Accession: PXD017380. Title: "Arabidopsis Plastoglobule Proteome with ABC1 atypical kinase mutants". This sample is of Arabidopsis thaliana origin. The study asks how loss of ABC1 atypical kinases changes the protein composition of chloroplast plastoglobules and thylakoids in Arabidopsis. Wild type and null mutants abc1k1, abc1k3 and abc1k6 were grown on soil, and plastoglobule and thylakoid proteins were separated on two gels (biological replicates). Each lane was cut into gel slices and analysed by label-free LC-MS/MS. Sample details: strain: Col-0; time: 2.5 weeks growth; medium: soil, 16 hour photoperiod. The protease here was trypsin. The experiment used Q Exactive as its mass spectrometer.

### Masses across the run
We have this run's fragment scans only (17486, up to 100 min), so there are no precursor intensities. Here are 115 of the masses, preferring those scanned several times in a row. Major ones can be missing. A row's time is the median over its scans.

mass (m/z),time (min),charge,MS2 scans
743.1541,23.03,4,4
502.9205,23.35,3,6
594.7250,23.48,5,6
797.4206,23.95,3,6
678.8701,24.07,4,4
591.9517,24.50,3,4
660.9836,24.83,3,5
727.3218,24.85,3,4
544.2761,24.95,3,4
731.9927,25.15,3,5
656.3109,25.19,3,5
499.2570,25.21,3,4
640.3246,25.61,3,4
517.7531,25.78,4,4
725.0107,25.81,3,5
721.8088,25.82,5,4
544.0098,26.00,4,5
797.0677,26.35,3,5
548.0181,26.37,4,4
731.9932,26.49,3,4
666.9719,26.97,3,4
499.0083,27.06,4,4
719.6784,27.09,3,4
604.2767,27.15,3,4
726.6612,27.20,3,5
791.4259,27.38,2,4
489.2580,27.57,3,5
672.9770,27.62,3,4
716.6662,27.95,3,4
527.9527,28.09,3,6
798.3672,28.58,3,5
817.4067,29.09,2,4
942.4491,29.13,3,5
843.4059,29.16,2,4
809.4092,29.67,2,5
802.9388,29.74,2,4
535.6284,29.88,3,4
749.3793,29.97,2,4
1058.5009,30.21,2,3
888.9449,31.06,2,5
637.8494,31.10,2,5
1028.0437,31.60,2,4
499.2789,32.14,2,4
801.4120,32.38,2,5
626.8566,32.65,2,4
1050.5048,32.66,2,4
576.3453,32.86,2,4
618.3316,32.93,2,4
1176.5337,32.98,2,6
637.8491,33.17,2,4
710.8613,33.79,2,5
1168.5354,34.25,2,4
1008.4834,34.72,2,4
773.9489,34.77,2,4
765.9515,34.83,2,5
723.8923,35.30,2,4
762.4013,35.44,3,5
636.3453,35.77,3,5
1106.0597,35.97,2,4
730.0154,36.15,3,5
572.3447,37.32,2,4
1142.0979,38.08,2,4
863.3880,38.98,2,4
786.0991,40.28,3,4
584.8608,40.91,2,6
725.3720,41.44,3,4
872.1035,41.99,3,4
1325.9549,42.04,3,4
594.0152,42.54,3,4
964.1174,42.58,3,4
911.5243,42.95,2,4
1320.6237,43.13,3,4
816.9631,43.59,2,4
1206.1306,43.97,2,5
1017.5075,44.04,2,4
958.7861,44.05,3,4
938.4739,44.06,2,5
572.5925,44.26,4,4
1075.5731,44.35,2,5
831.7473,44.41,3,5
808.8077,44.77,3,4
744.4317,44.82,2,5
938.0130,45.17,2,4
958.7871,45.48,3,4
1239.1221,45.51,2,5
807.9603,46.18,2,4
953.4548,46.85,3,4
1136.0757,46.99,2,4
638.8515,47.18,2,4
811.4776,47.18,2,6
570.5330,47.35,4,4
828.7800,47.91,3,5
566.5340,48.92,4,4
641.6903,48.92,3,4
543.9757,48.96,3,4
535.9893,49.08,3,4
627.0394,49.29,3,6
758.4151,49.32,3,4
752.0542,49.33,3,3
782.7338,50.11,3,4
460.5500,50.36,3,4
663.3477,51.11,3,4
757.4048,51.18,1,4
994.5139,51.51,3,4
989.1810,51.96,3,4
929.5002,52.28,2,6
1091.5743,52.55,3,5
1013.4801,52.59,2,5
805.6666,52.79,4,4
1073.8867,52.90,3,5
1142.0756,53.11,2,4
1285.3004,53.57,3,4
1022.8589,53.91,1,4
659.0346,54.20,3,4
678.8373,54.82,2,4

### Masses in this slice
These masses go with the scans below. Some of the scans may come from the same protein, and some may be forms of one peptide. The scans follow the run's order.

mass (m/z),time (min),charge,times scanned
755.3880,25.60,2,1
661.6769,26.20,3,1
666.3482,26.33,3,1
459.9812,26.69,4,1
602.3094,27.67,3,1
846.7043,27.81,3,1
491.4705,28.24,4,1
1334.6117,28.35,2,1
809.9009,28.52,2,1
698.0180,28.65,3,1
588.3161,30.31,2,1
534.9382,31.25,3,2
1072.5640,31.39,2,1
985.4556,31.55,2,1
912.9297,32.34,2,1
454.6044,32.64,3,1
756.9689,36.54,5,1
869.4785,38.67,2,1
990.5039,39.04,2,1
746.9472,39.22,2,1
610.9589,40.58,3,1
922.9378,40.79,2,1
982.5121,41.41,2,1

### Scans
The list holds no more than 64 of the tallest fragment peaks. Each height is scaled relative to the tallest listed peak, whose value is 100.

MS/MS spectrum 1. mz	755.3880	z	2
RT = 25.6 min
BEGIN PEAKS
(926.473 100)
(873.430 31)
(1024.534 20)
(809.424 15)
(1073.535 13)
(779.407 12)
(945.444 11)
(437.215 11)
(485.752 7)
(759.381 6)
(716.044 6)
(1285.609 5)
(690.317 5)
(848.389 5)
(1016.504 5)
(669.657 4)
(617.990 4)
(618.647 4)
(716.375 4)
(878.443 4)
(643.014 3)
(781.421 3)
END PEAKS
Marked peaks: no assignments
Sequences that fit: unknown
Part of the spectrum fits: SSLRPAM[Oxidation]NPPVPIAERPDKPSAGAGQDSR (4+, m/z 755.14): y7 690.317, b7 759.381, y9 848.389, b8 873.430, y10 945.444, y11 1073.535, y13 1285.609

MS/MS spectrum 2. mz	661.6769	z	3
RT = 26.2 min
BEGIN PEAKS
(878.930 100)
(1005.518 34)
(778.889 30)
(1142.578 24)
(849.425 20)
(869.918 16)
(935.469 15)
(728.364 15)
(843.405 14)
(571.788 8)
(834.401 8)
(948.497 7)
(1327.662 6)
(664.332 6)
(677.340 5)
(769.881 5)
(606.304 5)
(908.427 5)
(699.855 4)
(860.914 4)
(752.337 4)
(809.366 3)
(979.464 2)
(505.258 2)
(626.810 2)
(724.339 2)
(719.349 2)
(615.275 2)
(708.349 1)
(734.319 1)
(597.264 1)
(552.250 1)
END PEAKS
Marked peaks:
y4	505.258
y11^2	571.788
y5	606.304
y12-18^2	626.810
y13^2	664.332
y6	677.340
y14^2	699.855
y15-18^2	719.349
y15^2	728.364
y16-18^2	769.881
y16^2	778.889
y17-18^2	834.401
y17^2	843.405
y8	849.425
b18-17^2	860.914
y18-18^2	869.918
y18^2	878.930
y19^2	935.469
y9	948.497
y10	1005.518
y11	1142.578
y13	1327.662
Sequences that fit: {"IIAETGAGQHGVATATVC[Carbamidomethyl]AR": "very strong, 99%"}
From: Tryptophan synthase beta chain 1, chloroplastic (TSB1, P14671) (or a close relative)

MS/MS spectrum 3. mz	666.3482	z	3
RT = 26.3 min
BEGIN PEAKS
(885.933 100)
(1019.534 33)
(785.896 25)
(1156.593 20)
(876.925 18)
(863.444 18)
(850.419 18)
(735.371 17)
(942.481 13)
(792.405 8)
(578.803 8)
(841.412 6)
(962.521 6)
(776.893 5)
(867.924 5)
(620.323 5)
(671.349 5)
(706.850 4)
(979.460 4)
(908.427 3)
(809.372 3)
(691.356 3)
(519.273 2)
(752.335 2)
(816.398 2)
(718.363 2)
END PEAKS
Against scan 2, this peptide measures about 14.01 Da heavier. Shifted by that mass: that scan's y4 to 519.273, y5 to 620.323, y6 to 691.356, y8 to 863.444, y9 to 962.521.
Marked peaks:
y4	519.273
y11^2	578.803
y5	620.323
y13^2	671.349
y6	691.356
y14^2	706.850
y15^2	735.371
y16-18^2	776.893
y16^2	785.896
y7	792.405
y17-18^2	841.412
y17^2	850.419
y8	863.444
y18-18^2	876.925
y18^2	885.933
y19^2	942.481
y9	962.521
y10	1019.534
y11	1156.593
Sequences that fit: {"IIAETGAGQHGVATATVC[Carbamidomethyl]AR[Methyl]": "strong, 85%"}
From: Tryptophan synthase beta chain 1, chloroplastic (TSB1, P14671) (or a close relative)

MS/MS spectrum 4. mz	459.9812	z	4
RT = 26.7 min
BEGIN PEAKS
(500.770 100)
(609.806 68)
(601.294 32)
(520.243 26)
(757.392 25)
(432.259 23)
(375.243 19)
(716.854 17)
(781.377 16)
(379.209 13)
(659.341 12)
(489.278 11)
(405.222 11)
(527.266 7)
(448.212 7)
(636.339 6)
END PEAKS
Marked peaks:
y4	432.259
y5	489.278
y11^2	500.770
b4	520.243
y12^2	609.806
y13^2	659.341
y14^2	716.854
y9	757.392
y15^2	781.377
Sequences that fit: {"FKEDVW[Dioxidation]SRPGGGGGISR": "strong, 90%"}
From: Coproporphyrinogen-III oxidase 1, chloroplastic (CPX1, Q9LR75) (or a close relative)

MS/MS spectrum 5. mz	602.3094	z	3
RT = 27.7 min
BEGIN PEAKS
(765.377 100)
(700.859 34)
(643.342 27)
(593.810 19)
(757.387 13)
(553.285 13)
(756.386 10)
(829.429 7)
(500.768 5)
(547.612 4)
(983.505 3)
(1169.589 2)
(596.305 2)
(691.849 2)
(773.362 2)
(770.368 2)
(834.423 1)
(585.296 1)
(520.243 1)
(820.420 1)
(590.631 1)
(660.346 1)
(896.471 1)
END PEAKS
Against scan 4, the neutral mass is about 31.99 Da lighter. Shared peaks include scan 4's b4 and y11^2. Moved by the same mass, divided by the ion's charge: that scan's y12^2 to 593.810, y13^2 to 643.342, y14^2 to 700.859, y15^2 to 765.377.
Marked peaks:
y11^2	500.768
b4	520.243
y16^3	553.285
y12-17^2	585.296
y12^2	593.810
precursor-18^3	596.305
y13^2	643.342
y8	660.346
y14-18^2	691.849
y14^2	700.859
y15^2	765.377
y16-18^2	820.420
y16^2	829.429
y10-17	896.471
y11-17	983.505
y12-17	1169.589
Sequences that fit: {"FKEDVWSRPGGGGGISR": "very strong, 99%"}
From: Coproporphyrinogen-III oxidase 1, chloroplastic (CPX1, Q9LR75) (or a close relative)

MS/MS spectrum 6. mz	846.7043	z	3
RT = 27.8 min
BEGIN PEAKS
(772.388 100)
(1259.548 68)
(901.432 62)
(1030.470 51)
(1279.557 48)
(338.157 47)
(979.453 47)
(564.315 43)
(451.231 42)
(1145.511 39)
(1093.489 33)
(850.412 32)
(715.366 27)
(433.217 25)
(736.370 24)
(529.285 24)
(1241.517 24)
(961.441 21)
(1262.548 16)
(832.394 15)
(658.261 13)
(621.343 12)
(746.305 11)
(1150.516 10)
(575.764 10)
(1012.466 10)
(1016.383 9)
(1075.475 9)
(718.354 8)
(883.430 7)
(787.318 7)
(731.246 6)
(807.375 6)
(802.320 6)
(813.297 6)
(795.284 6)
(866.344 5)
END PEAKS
Marked peaks:
b4-18	433.217
b4	451.231
b5	564.315
b11^2	575.764
b6	621.343
y7	715.366
b7-18	718.354
b7	736.370
b14-17^2	746.305
y8	772.388
b8-18	832.394
b8	850.412
y9-18	883.430
y9	901.432
b9-18	961.441
b9	979.453
y10-18	1012.466
y10	1030.470
b10-18	1075.475
b10	1093.489
y11	1145.511
b11	1150.516
y12-18	1241.517
y12	1259.548
b12-17	1262.548
b12	1279.557
Sequences that fit: {"EHALLGDNENGENDEEGGEVADPK": "very strong, 99%"}
From: Sodium/calcium exchanger NCL (NCL, Q8L636)

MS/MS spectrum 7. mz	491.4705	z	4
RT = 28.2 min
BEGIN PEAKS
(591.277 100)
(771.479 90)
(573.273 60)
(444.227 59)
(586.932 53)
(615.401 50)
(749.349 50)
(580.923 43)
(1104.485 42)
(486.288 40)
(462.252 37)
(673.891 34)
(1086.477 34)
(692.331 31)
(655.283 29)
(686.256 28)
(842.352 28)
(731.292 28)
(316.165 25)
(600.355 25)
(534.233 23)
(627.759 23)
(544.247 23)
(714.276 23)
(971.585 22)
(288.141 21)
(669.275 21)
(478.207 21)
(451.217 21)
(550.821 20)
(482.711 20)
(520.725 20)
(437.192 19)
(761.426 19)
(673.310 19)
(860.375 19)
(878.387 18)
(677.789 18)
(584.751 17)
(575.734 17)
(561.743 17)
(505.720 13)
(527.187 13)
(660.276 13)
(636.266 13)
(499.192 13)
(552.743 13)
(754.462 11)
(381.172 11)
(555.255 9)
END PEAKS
Marked peaks:
y2-17	316.165
y3-18	444.227
b8-18^2	534.233
y9^2	552.743
y4-18	573.273
y4	591.277
b10-17^2	627.759
b10^2	636.266
b11-18^2	677.789
y5	692.331
b5	731.292
y6	749.349
b6-17	842.352
y7-18	860.375
y7	878.387
y9-18	1086.477
y9	1104.485
Sequences that fit: {"WEYDHKPEEGTEEWK": "strong, 90%"}
From: Coproporphyrinogen-III oxidase 1, chloroplastic (CPX1, Q9LR75)

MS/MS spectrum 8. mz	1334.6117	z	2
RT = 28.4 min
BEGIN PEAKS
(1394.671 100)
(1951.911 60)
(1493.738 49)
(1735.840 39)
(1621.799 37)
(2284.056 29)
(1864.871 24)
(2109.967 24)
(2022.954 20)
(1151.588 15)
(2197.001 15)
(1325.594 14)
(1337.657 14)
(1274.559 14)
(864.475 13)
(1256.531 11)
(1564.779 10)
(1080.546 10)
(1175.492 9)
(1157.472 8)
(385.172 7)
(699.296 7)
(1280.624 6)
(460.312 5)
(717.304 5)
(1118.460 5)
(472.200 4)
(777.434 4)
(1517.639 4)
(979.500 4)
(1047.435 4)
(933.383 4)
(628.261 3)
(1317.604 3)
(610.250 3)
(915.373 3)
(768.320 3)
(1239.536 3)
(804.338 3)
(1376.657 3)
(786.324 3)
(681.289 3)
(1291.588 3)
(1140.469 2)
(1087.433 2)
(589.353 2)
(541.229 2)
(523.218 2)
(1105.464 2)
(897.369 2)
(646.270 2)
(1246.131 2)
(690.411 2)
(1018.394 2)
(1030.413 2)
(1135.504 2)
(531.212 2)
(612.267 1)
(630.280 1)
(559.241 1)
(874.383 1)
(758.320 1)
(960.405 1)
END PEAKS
Marked peaks:
b4	385.172
y4	460.312
b5	472.200
b6-18	541.229
b6	559.241
y5	589.353
b7-18	628.261
b7	646.270
y6	690.411
b8-18	699.296
b8	717.304
y7	777.434
b9-18	786.324
b9	804.338
y8	864.475
b10-18	915.373
b10	933.383
y9	979.500
b11-17	1030.413
b11	1047.435
y10	1080.546
b12-17	1087.433
y11	1151.588
b13-18	1157.472
b13	1175.492
b14-18	1256.531
b14	1274.559
y12	1280.624
precursor-18^2	1325.594
y13	1337.657
y14-18	1376.657
y14	1394.671
y15	1493.738
b17	1517.639
y16	1564.779
y17	1621.799
y18	1735.840
y19	1864.871
y20	1951.911
y21	2022.954
y22	2109.967
y23	2197.001
y24	2284.056
Sequences that fit: {"SPAESSSASENGAVGGEATDSSTETVIK": "very strong, 99%"}
From: Light-harvesting complex-like protein 3 isotype 2, chloroplastic (LIL3.2, Q6NKS4)

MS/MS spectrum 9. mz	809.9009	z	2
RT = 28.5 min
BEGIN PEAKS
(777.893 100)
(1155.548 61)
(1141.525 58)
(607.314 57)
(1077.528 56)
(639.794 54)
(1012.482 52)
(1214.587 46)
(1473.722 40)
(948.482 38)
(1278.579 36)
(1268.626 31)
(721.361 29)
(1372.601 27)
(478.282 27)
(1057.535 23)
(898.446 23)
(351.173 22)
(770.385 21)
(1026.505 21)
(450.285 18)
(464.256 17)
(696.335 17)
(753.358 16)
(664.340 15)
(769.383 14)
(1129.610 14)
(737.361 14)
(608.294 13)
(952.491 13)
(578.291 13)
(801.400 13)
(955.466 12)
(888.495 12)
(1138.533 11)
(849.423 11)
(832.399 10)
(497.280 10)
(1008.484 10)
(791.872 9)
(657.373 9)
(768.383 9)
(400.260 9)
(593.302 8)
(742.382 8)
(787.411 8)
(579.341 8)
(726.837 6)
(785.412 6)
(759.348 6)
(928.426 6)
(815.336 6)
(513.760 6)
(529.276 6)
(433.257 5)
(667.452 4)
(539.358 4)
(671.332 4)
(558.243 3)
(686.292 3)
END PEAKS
Marked peaks:
y3	351.173
y4-64	400.260
a4	450.285
y4	464.256
b4	478.282
b9^2	513.760
y5	593.302
b5	607.314
y11^2	639.794
y6	664.340
y12^2	696.335
y7	721.361
y13^2	753.358
b6	770.385
precursor-17^2	801.400
y8-17	832.399
y8	849.423
b7	898.446
y9-64	948.482
b8	955.466
b9-18	1008.484
y9	1012.482
b9	1026.505
y10-64	1077.528
b10-17	1138.533
y10	1141.525
b10	1155.548
y11-64	1214.587
b11	1268.626
y11	1278.579
Sequences that fit: {"LNIHEYQGAELM[Oxidation]GK": "very strong, 99%"}
From: Succinate--CoA ligase [ADP-forming] subunit beta, mitochondrial (At2g20420, O82662)

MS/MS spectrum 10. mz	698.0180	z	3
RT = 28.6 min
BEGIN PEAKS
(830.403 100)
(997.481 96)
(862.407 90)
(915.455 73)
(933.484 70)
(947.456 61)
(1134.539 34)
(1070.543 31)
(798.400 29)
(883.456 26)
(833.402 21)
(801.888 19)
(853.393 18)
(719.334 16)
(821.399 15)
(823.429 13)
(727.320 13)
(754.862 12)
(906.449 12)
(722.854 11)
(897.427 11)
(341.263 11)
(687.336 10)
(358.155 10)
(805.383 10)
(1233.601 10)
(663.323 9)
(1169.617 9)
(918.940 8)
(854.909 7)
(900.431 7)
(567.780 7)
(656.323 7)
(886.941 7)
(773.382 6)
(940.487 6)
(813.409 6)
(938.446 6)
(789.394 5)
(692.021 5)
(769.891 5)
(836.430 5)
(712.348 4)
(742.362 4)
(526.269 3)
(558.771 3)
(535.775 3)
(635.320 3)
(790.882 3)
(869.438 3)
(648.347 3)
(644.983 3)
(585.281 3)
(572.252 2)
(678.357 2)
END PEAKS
Marked peaks:
y10-64^2	535.775
y10-18^2	558.771
y10^2	567.780
y6-64	648.347
y13-64^2	687.336
precursor-18^3	692.021
y6	712.348
y13^2	719.334
y14-64^2	722.854
y14^2	754.862
y15-64^2	773.382
y15^2	805.383
y17-64^2	830.403
y8-64	836.430
y17-18^2	853.393
y17^2	862.407
y18-64^2	886.941
y8	900.431
y19-64^2	915.455
y18^2	918.940
y9-64	933.484
y19-18^2	938.446
b11-18	940.487
y19^2	947.456
y9	997.481
y10-64	1070.543
y10	1134.539
y11-64	1169.617
y11	1233.601
Sequences that fit: {"VVGIGGTAGM[Oxidation]VHPSTGYM[Oxidation]VAR": "very strong, 99%"}
From: Lycopene beta cyclase, chloroplastic (LCY1, Q38933)

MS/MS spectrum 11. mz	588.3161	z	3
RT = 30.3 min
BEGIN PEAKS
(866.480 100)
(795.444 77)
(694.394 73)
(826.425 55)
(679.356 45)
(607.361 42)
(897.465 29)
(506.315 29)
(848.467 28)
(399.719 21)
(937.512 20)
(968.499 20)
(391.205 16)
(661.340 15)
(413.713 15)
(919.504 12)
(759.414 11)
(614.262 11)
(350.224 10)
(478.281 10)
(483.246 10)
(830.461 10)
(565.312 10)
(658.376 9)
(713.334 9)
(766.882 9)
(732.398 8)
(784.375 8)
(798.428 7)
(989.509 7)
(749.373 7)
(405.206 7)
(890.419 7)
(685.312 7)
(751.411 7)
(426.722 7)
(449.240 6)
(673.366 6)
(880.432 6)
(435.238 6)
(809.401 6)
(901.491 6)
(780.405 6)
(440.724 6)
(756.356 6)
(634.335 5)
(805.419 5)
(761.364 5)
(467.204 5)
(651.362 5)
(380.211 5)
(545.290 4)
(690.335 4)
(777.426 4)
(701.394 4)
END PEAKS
Marked peaks:
b3	350.224
b7-17^2	405.206
b7^2	413.713
b8-17^2	440.724
b8^2	449.240
internal-HQSN	467.204
b4	478.281
y4	506.315
b5	565.312
y5	607.361
y12-18^2	634.335
a6	651.362
b6-18	661.340
b6	679.356
y6	694.394
y14-18^2	766.882
y7-18	777.426
y7	795.444
a7	798.428
b7-17	809.401
b7	826.425
y8-18	848.467
y8	866.480
b8-17	880.432
b8	897.465
y9-18	919.504
y9	937.512
b9	968.499
Sequences that fit: {"IVHQSNFAATSTFIAR": "very strong, 99%"}
From: Monogalactosyldiacylglycerol synthase 1, chloroplastic (MGD1, O81770)

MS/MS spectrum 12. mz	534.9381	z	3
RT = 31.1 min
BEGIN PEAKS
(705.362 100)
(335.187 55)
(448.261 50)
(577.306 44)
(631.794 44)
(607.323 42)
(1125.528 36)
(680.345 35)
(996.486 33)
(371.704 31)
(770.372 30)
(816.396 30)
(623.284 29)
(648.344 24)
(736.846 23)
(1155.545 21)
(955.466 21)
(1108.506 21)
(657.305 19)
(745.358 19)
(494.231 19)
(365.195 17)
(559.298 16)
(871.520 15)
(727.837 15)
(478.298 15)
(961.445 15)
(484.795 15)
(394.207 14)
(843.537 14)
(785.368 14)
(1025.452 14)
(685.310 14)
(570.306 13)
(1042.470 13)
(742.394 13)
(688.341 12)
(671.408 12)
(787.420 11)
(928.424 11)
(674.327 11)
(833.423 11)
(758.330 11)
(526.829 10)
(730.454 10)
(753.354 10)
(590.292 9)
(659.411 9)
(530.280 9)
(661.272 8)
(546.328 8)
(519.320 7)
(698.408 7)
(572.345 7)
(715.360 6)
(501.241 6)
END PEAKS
Compared with scan 9, this peptide measures about 15.99 Da lighter. The peaks in common include scan 9's b5, b8 and b10. Shifted by that mass: scan 9's y4 to 448.261, y5 to 577.306, y6 to 648.344, y7 to 705.362, y8 to 833.423.
Marked peaks:
internal-NIH	365.195
y4	448.261
y5-18	559.298
y5	577.306
b5-17	590.292
b5	607.323
y11-17^2	623.284
y11^2	631.794
y6	648.344
y12^2	688.341
y7	705.362
y13-17^2	736.846
y13^2	745.358
b6-17	753.354
y8-17	816.396
y8	833.423
b8	955.466
y9	996.486
y10-17	1108.506
y10	1125.528
b10	1155.545
Sequences that fit: {"LNIHEYQGAELMGK": "very strong, 99%"}
From: Succinate--CoA ligase [ADP-forming] subunit beta, mitochondrial (At2g20420, O82662)

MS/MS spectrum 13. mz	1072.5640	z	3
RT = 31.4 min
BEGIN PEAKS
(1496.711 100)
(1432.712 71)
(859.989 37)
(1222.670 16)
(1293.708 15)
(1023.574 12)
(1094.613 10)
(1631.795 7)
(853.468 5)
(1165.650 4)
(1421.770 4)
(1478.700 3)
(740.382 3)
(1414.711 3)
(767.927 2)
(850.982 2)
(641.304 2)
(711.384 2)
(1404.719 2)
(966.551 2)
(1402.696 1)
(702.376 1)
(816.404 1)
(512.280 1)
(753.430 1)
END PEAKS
Marked peaks: no assignments
Sequences that fit: none found

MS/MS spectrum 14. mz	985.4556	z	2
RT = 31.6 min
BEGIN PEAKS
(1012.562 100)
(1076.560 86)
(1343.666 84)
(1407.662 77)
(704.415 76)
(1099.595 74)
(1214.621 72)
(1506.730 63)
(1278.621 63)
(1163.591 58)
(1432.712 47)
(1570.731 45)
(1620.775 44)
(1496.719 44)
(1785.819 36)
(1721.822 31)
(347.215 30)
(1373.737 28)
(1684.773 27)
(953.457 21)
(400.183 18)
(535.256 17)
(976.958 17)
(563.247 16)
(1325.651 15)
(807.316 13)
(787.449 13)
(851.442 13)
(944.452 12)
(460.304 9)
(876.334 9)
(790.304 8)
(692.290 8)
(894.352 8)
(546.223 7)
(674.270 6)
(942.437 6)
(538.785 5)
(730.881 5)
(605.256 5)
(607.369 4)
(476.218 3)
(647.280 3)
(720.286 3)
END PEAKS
Marked peaks:
b4	400.183
internal-PTNY	476.218
a5	535.256
y9^2	538.785
b5-17	546.223
b5	563.247
internal-PTNYE	605.256
b6	692.290
y6	704.415
internal-PTNYED	720.286
y7-64	787.449
b7	807.316
y7	851.442
b8-18	876.334
b8	894.352
precursor-64^2	953.457
y9-64	1012.562
y9	1076.560
y10-64	1099.595
y10	1163.591
y11-64	1214.621
y11	1278.621
y12-64	1343.666
y12	1407.662
y13-64	1506.730
y13	1570.731
y14-64	1620.775
y14	1684.773
y15-64	1721.822
y15	1785.819
Sequences that fit: {"SPTNYEDSPQM[Oxidation]PFIATR": "very strong, 99%"}
From: Shewanella-like protein phosphatase 1 (SLP1, Q8L774)

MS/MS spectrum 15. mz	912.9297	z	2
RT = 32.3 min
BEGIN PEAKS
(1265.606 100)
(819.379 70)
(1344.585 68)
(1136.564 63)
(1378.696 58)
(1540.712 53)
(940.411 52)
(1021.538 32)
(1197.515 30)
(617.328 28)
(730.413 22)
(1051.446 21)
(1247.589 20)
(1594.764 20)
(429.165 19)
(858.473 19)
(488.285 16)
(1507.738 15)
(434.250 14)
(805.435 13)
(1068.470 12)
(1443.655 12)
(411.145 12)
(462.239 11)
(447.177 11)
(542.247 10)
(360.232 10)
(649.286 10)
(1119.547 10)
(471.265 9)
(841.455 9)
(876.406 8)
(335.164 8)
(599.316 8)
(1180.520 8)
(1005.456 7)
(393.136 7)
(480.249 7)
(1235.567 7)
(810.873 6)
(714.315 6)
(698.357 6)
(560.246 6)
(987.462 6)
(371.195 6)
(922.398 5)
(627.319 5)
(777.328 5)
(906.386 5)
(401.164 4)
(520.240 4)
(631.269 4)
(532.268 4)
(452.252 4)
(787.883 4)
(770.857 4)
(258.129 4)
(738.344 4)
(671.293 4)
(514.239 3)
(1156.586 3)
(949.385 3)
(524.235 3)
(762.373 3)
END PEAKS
Marked peaks:
internal-QIE	371.195
b4-18	429.165
b4	447.177
y4	488.285
internal-DYQI	520.240
b5-18	542.247
y5-18	599.316
y5	617.328
b6-18	671.293
y6	730.413
y7	858.473
b8-18	949.385
y8	1021.538
y9-17	1119.547
y9	1136.564
y10-18	1247.589
y10	1265.606
y11	1378.696
y12	1507.738
y13	1594.764
Sequences that fit: {"ETSELEDYQIEQVNK": "very strong, 99%"}
From: Shewanella-like protein phosphatase 1 (SLP1, Q8L774)

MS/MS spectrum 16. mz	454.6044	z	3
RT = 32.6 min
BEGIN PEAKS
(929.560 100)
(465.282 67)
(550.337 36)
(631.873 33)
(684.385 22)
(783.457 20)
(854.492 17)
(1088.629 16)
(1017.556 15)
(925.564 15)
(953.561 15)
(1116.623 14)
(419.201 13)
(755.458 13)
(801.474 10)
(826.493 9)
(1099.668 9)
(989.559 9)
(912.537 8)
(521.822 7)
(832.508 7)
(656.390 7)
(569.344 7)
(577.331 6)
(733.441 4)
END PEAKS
Marked peaks:
y8^2	465.282
y9^2	521.822
y10^2	550.337
y5	577.331
y11^2	631.873
internal-PVRPSF	684.385
y6	733.441
y7	832.508
y8-17	912.537
y8	929.560
a10	1088.629
y10	1099.668
b10	1116.623
Sequences that fit: {"VYGLPVRPSFVK": "very strong, 99%"}
From: Monogalactosyldiacylglycerol synthase 1, chloroplastic (MGD1, O81770)

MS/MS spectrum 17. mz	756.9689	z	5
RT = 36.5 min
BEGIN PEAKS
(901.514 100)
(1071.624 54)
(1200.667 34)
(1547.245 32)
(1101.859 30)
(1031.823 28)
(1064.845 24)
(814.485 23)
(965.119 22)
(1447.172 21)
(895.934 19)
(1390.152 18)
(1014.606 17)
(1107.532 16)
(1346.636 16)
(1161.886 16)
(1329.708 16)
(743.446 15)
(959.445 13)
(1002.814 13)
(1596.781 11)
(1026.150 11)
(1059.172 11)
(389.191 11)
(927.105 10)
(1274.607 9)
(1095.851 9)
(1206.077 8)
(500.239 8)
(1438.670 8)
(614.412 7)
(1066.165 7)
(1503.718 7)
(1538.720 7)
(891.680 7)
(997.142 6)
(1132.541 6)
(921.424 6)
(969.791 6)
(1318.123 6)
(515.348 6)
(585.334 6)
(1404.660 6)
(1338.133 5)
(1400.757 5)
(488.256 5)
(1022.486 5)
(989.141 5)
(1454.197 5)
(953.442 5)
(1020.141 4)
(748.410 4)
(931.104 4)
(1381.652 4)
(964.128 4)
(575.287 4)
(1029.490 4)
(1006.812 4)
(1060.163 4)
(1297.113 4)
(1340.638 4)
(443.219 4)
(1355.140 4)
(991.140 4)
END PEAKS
Marked peaks: no assignments
Sequences that fit: unassigned

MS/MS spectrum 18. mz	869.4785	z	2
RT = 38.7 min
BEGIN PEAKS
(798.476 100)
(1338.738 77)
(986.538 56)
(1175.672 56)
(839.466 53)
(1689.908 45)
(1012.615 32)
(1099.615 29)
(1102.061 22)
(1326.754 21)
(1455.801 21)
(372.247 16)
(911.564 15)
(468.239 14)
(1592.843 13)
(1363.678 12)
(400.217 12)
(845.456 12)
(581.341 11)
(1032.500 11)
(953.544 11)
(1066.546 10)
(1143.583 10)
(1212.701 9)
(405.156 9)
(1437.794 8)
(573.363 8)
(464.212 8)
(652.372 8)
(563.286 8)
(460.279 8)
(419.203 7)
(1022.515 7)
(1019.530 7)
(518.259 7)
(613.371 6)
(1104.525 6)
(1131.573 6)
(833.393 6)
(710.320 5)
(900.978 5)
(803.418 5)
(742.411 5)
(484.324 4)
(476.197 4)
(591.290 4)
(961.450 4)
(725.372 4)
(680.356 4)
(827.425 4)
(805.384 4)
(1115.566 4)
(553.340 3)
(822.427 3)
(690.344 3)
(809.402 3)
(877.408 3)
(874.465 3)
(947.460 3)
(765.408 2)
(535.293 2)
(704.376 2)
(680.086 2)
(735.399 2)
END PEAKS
Marked peaks:
b4	400.217
y4	460.279
a5	535.293
b5	563.286
y5	573.363
internal-PQIELA	652.372
y7	798.476
y8	911.564
y9	1012.615
b9-18	1019.530
y10	1175.672
y11	1338.738
y12	1437.794
Sequences that fit: {"VSNVYYTIPQIELAK": "very strong, 99%"}
From: Acetylornithine aminotransferase, chloroplastic/mitochondrial (WIN1, Q9M8M7)

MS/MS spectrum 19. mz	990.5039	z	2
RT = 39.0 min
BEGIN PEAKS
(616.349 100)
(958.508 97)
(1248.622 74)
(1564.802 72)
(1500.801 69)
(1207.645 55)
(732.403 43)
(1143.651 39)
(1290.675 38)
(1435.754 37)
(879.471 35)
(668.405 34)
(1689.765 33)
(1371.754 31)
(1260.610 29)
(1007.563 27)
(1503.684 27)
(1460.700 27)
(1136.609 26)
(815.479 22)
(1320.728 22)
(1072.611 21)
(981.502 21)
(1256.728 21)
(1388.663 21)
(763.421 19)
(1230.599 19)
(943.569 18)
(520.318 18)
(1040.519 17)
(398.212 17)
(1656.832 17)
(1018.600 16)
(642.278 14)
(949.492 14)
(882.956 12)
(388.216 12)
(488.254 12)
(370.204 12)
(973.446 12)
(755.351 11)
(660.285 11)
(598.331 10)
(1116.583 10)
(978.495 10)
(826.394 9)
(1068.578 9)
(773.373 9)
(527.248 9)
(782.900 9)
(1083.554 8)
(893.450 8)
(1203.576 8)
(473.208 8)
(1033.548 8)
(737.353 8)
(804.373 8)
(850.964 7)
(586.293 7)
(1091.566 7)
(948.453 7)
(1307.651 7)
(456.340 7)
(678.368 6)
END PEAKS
Marked peaks:
internal-PDM[Oxidation]I	473.208
internal-KFPD	488.254
y4	520.318
b6-18	527.248
internal-PDM[Oxidation]II	586.293
b7-18	642.278
b7	660.285
y6-64	668.405
y6	732.403
b8-18	755.351
b8	773.373
y13^2	782.900
b15^2	804.373
b9-18	826.394
y15-64^2	850.964
y7	879.471
y15^2	882.956
y8-64	943.569
precursor-64^2	958.508
b10	973.446
precursor-18^2	981.502
y8	1007.563
y9-64	1072.611
y9	1136.609
y10-64	1143.651
y10	1207.645
b12-18	1230.599
b12	1248.622
y11-64	1256.728
y11	1320.728
y12-64	1371.754
y12	1435.754
b14	1460.700
y13-64	1500.801
y13	1564.802
Sequences that fit: {"GGTSIEDLAEKFPDM[Oxidation]IIK": "very strong, 99%"}
From: Succinate--CoA ligase [ADP-forming] subunit beta, mitochondrial (At2g20420, O82662)

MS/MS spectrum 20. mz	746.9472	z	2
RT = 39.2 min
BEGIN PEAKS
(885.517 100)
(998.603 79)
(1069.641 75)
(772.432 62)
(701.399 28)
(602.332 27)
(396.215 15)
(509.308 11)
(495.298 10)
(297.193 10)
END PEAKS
Marked peaks:
b6	495.298
y6	602.332
y7	701.399
y8	772.432
y9	885.517
y10	998.603
y11	1069.641
Sequences that fit: {"VAGPVAIIAVGAEVAR": "strong, 90%"}
From: Membrane metalloprotease ARASP, chloroplastic (ARASP, O80885) (or a close relative)

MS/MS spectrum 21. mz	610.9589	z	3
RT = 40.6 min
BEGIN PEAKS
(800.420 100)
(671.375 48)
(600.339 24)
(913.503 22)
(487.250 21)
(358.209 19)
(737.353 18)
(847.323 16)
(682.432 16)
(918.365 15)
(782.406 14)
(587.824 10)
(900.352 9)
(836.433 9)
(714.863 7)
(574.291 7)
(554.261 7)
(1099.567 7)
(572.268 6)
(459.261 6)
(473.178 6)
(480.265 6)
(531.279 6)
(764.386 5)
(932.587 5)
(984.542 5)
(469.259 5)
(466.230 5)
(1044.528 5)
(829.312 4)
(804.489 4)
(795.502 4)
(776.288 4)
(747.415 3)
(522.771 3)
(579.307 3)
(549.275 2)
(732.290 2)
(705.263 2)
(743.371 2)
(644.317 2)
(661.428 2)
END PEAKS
Marked peaks:
y4	358.209
y5	487.250
b6-18	554.261
b6	572.268
y6	600.339
y7	671.375
b7	732.290
y8-18	782.406
y8	800.420
b8-18	829.312
b8	847.323
b9-18	900.352
y9	913.503
b9	918.365
y10	984.542
y11	1099.567
Sequences that fit: {"AAQDSVC[Carbamidomethyl]DAIEAIEGGPK": "very strong, 99%"}
From: Coproporphyrinogen-III oxidase 1, chloroplastic (CPX1, Q9LR75)

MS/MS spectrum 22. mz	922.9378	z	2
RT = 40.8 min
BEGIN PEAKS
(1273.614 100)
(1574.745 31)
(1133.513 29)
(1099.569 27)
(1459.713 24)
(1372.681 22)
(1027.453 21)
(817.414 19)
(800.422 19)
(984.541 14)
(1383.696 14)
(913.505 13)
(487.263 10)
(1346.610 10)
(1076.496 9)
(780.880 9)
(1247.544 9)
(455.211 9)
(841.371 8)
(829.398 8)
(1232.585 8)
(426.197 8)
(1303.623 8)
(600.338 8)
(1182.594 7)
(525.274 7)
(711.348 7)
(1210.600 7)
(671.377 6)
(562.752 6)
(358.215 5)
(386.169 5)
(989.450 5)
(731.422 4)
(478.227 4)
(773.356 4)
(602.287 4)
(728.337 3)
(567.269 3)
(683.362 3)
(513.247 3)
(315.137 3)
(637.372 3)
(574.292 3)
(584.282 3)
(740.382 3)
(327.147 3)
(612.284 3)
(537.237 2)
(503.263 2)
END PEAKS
Compared with scan 21, this peptide measures about 14.01 Da heavier. Shared peaks include scan 21's y4, y6, y7, y8, y9, y10 and y11.
Marked peaks:
y4	358.215
b4	386.169
y6	600.338
y7	671.377
y8	800.422
y9	913.505
y10	984.541
b10-18	1027.453
y11	1099.569
y12	1273.614
y13	1372.681
y14	1459.713
y15	1574.745
Sequences that fit: {"AAQDSVC[Propionamide]DAIEAIEGGPK": "strong, 90%"}
From: Coproporphyrinogen-III oxidase 1, chloroplastic (CPX1, Q9LR75)

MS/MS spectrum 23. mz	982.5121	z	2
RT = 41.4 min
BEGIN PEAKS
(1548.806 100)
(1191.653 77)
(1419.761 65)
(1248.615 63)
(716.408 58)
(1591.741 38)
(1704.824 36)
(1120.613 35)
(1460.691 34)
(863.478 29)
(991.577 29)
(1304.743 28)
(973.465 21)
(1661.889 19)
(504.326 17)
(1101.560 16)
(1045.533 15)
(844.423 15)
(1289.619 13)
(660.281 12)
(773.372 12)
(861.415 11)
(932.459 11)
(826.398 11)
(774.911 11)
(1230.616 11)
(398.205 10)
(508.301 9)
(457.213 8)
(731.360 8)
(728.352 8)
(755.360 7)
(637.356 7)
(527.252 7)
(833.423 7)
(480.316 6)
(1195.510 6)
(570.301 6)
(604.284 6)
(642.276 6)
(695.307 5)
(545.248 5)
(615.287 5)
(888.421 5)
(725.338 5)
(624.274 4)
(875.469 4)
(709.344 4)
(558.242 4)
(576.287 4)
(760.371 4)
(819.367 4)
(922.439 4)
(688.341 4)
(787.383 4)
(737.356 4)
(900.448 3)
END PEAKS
Against scan 19, the neutral mass is about 15.98 Da lighter. Shared peaks include that scan's b7, b8, b10, b12 and b14. Shifted by that mass: scan 19's y4 to 504.326, y6 to 716.408, y7 to 863.478, y8 to 991.577, y9 to 1120.613.
Marked peaks:
b5-18	398.205
internal-PDMI	457.213
y4	504.326
b6-18	527.252
b6	545.248
internal-PDMII	570.301
b7-18	642.276
b7	660.281
y6	716.408
b8-18	755.360
b8	773.372
y13^2	774.911
b15-18^2	787.383
b9-18	826.398
b9	844.423
y7	863.478
b17-18^2	900.448
b10	973.465
y8	991.577
b11	1101.560
y9	1120.613
y10	1191.653
b12-18	1230.616
b12	1248.615
y11	1304.743
y12	1419.761
b14	1460.691
y13	1548.806
b15	1591.741
y14	1661.889
b16	1704.824
Sequences that fit: {"GGTSIEDLAEKFPDMIIK": "very strong, 99%"}
From: Succinate--CoA ligase [ADP-forming] subunit beta, mitochondrial (At2g20420, O82662)

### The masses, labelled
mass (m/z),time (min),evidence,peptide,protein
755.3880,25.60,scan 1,unknown,-
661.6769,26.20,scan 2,IIAETGAGQHGVATATVC[Carbamidomethyl]AR,TSB1 (or a close relative)
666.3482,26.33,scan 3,IIAETGAGQHGVATATVC[Carbamidomethyl]AR[Methyl],TSB1 (or a close relative)
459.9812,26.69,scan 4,FKEDVW[Dioxidation]SRPGGGGGISR,CPX1 (or a close relative)
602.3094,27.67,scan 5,FKEDVWSRPGGGGGISR,CPX1 (or a close relative)
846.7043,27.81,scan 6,EHALLGDNENGENDEEGGEVADPK,NCL
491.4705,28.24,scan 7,WEYDHKPEEGTEEWK,CPX1
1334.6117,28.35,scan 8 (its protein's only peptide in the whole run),SPAESSSASENGAVGGEATDSSTETVIK,LIL3.2 (rests on one peptide)
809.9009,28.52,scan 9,LNIHEYQGAELM[Oxidation]GK,At2g20420
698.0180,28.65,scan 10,VVGIGGTAGM[Oxidation]VHPSTGYM[Oxidation]VAR,LCY1
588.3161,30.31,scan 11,IVHQSNFAATSTFIAR,MGD1
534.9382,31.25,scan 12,LNIHEYQGAELMGK,At2g20420
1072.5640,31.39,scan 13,unknown,-
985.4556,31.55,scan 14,SPTNYEDSPQM[Oxidation]PFIATR,SLP1
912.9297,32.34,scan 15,ETSELEDYQIEQVNK,SLP1
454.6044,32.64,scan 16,VYGLPVRPSFVK,MGD1
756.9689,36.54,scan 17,unknown,-
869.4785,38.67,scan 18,VSNVYYTIPQIELAK,WIN1
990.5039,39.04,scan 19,GGTSIEDLAEKFPDM[Oxidation]IIK,At2g20420
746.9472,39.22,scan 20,VAGPVAIIAVGAEVAR,ARASP (or a close relative)
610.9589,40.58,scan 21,AAQDSVC[Carbamidomethyl]DAIEAIEGGPK,CPX1
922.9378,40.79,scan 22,AAQDSVC[Propionamide]DAIEAIEGGPK,CPX1
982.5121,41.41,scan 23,GGTSIEDLAEKFPDMIIK,At2g20420

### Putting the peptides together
- Scans 4, 5, 7, 21 and 22: 3 peptides of Coproporphyrinogen-III oxidase 1, chloroplastic (CPX1, Q9LR75). These scans cover residues 90-124 and 360-374 of its 386 residues. 1 of the peptides could also come from a close relative.
- Scans 9, 12, 19 and 23: 2 peptides of Succinate--CoA ligase [ADP-forming] subunit beta, mitochondrial (At2g20420, O82662). These scans cover residues 27-40 and 163-180 of its 421 residues.
- Scans 11 and 16: 2 peptides of Monogalactosyldiacylglycerol synthase 1, chloroplastic (MGD1, O81770). These scans cover residues 218-233 and 318-329 of its 533 residues.
- Scans 14 and 15: 2 peptides of Shewanella-like protein phosphatase 1 (SLP1, Q8L774). These scans cover residues 267-283 and 297-311 of its 389 residues.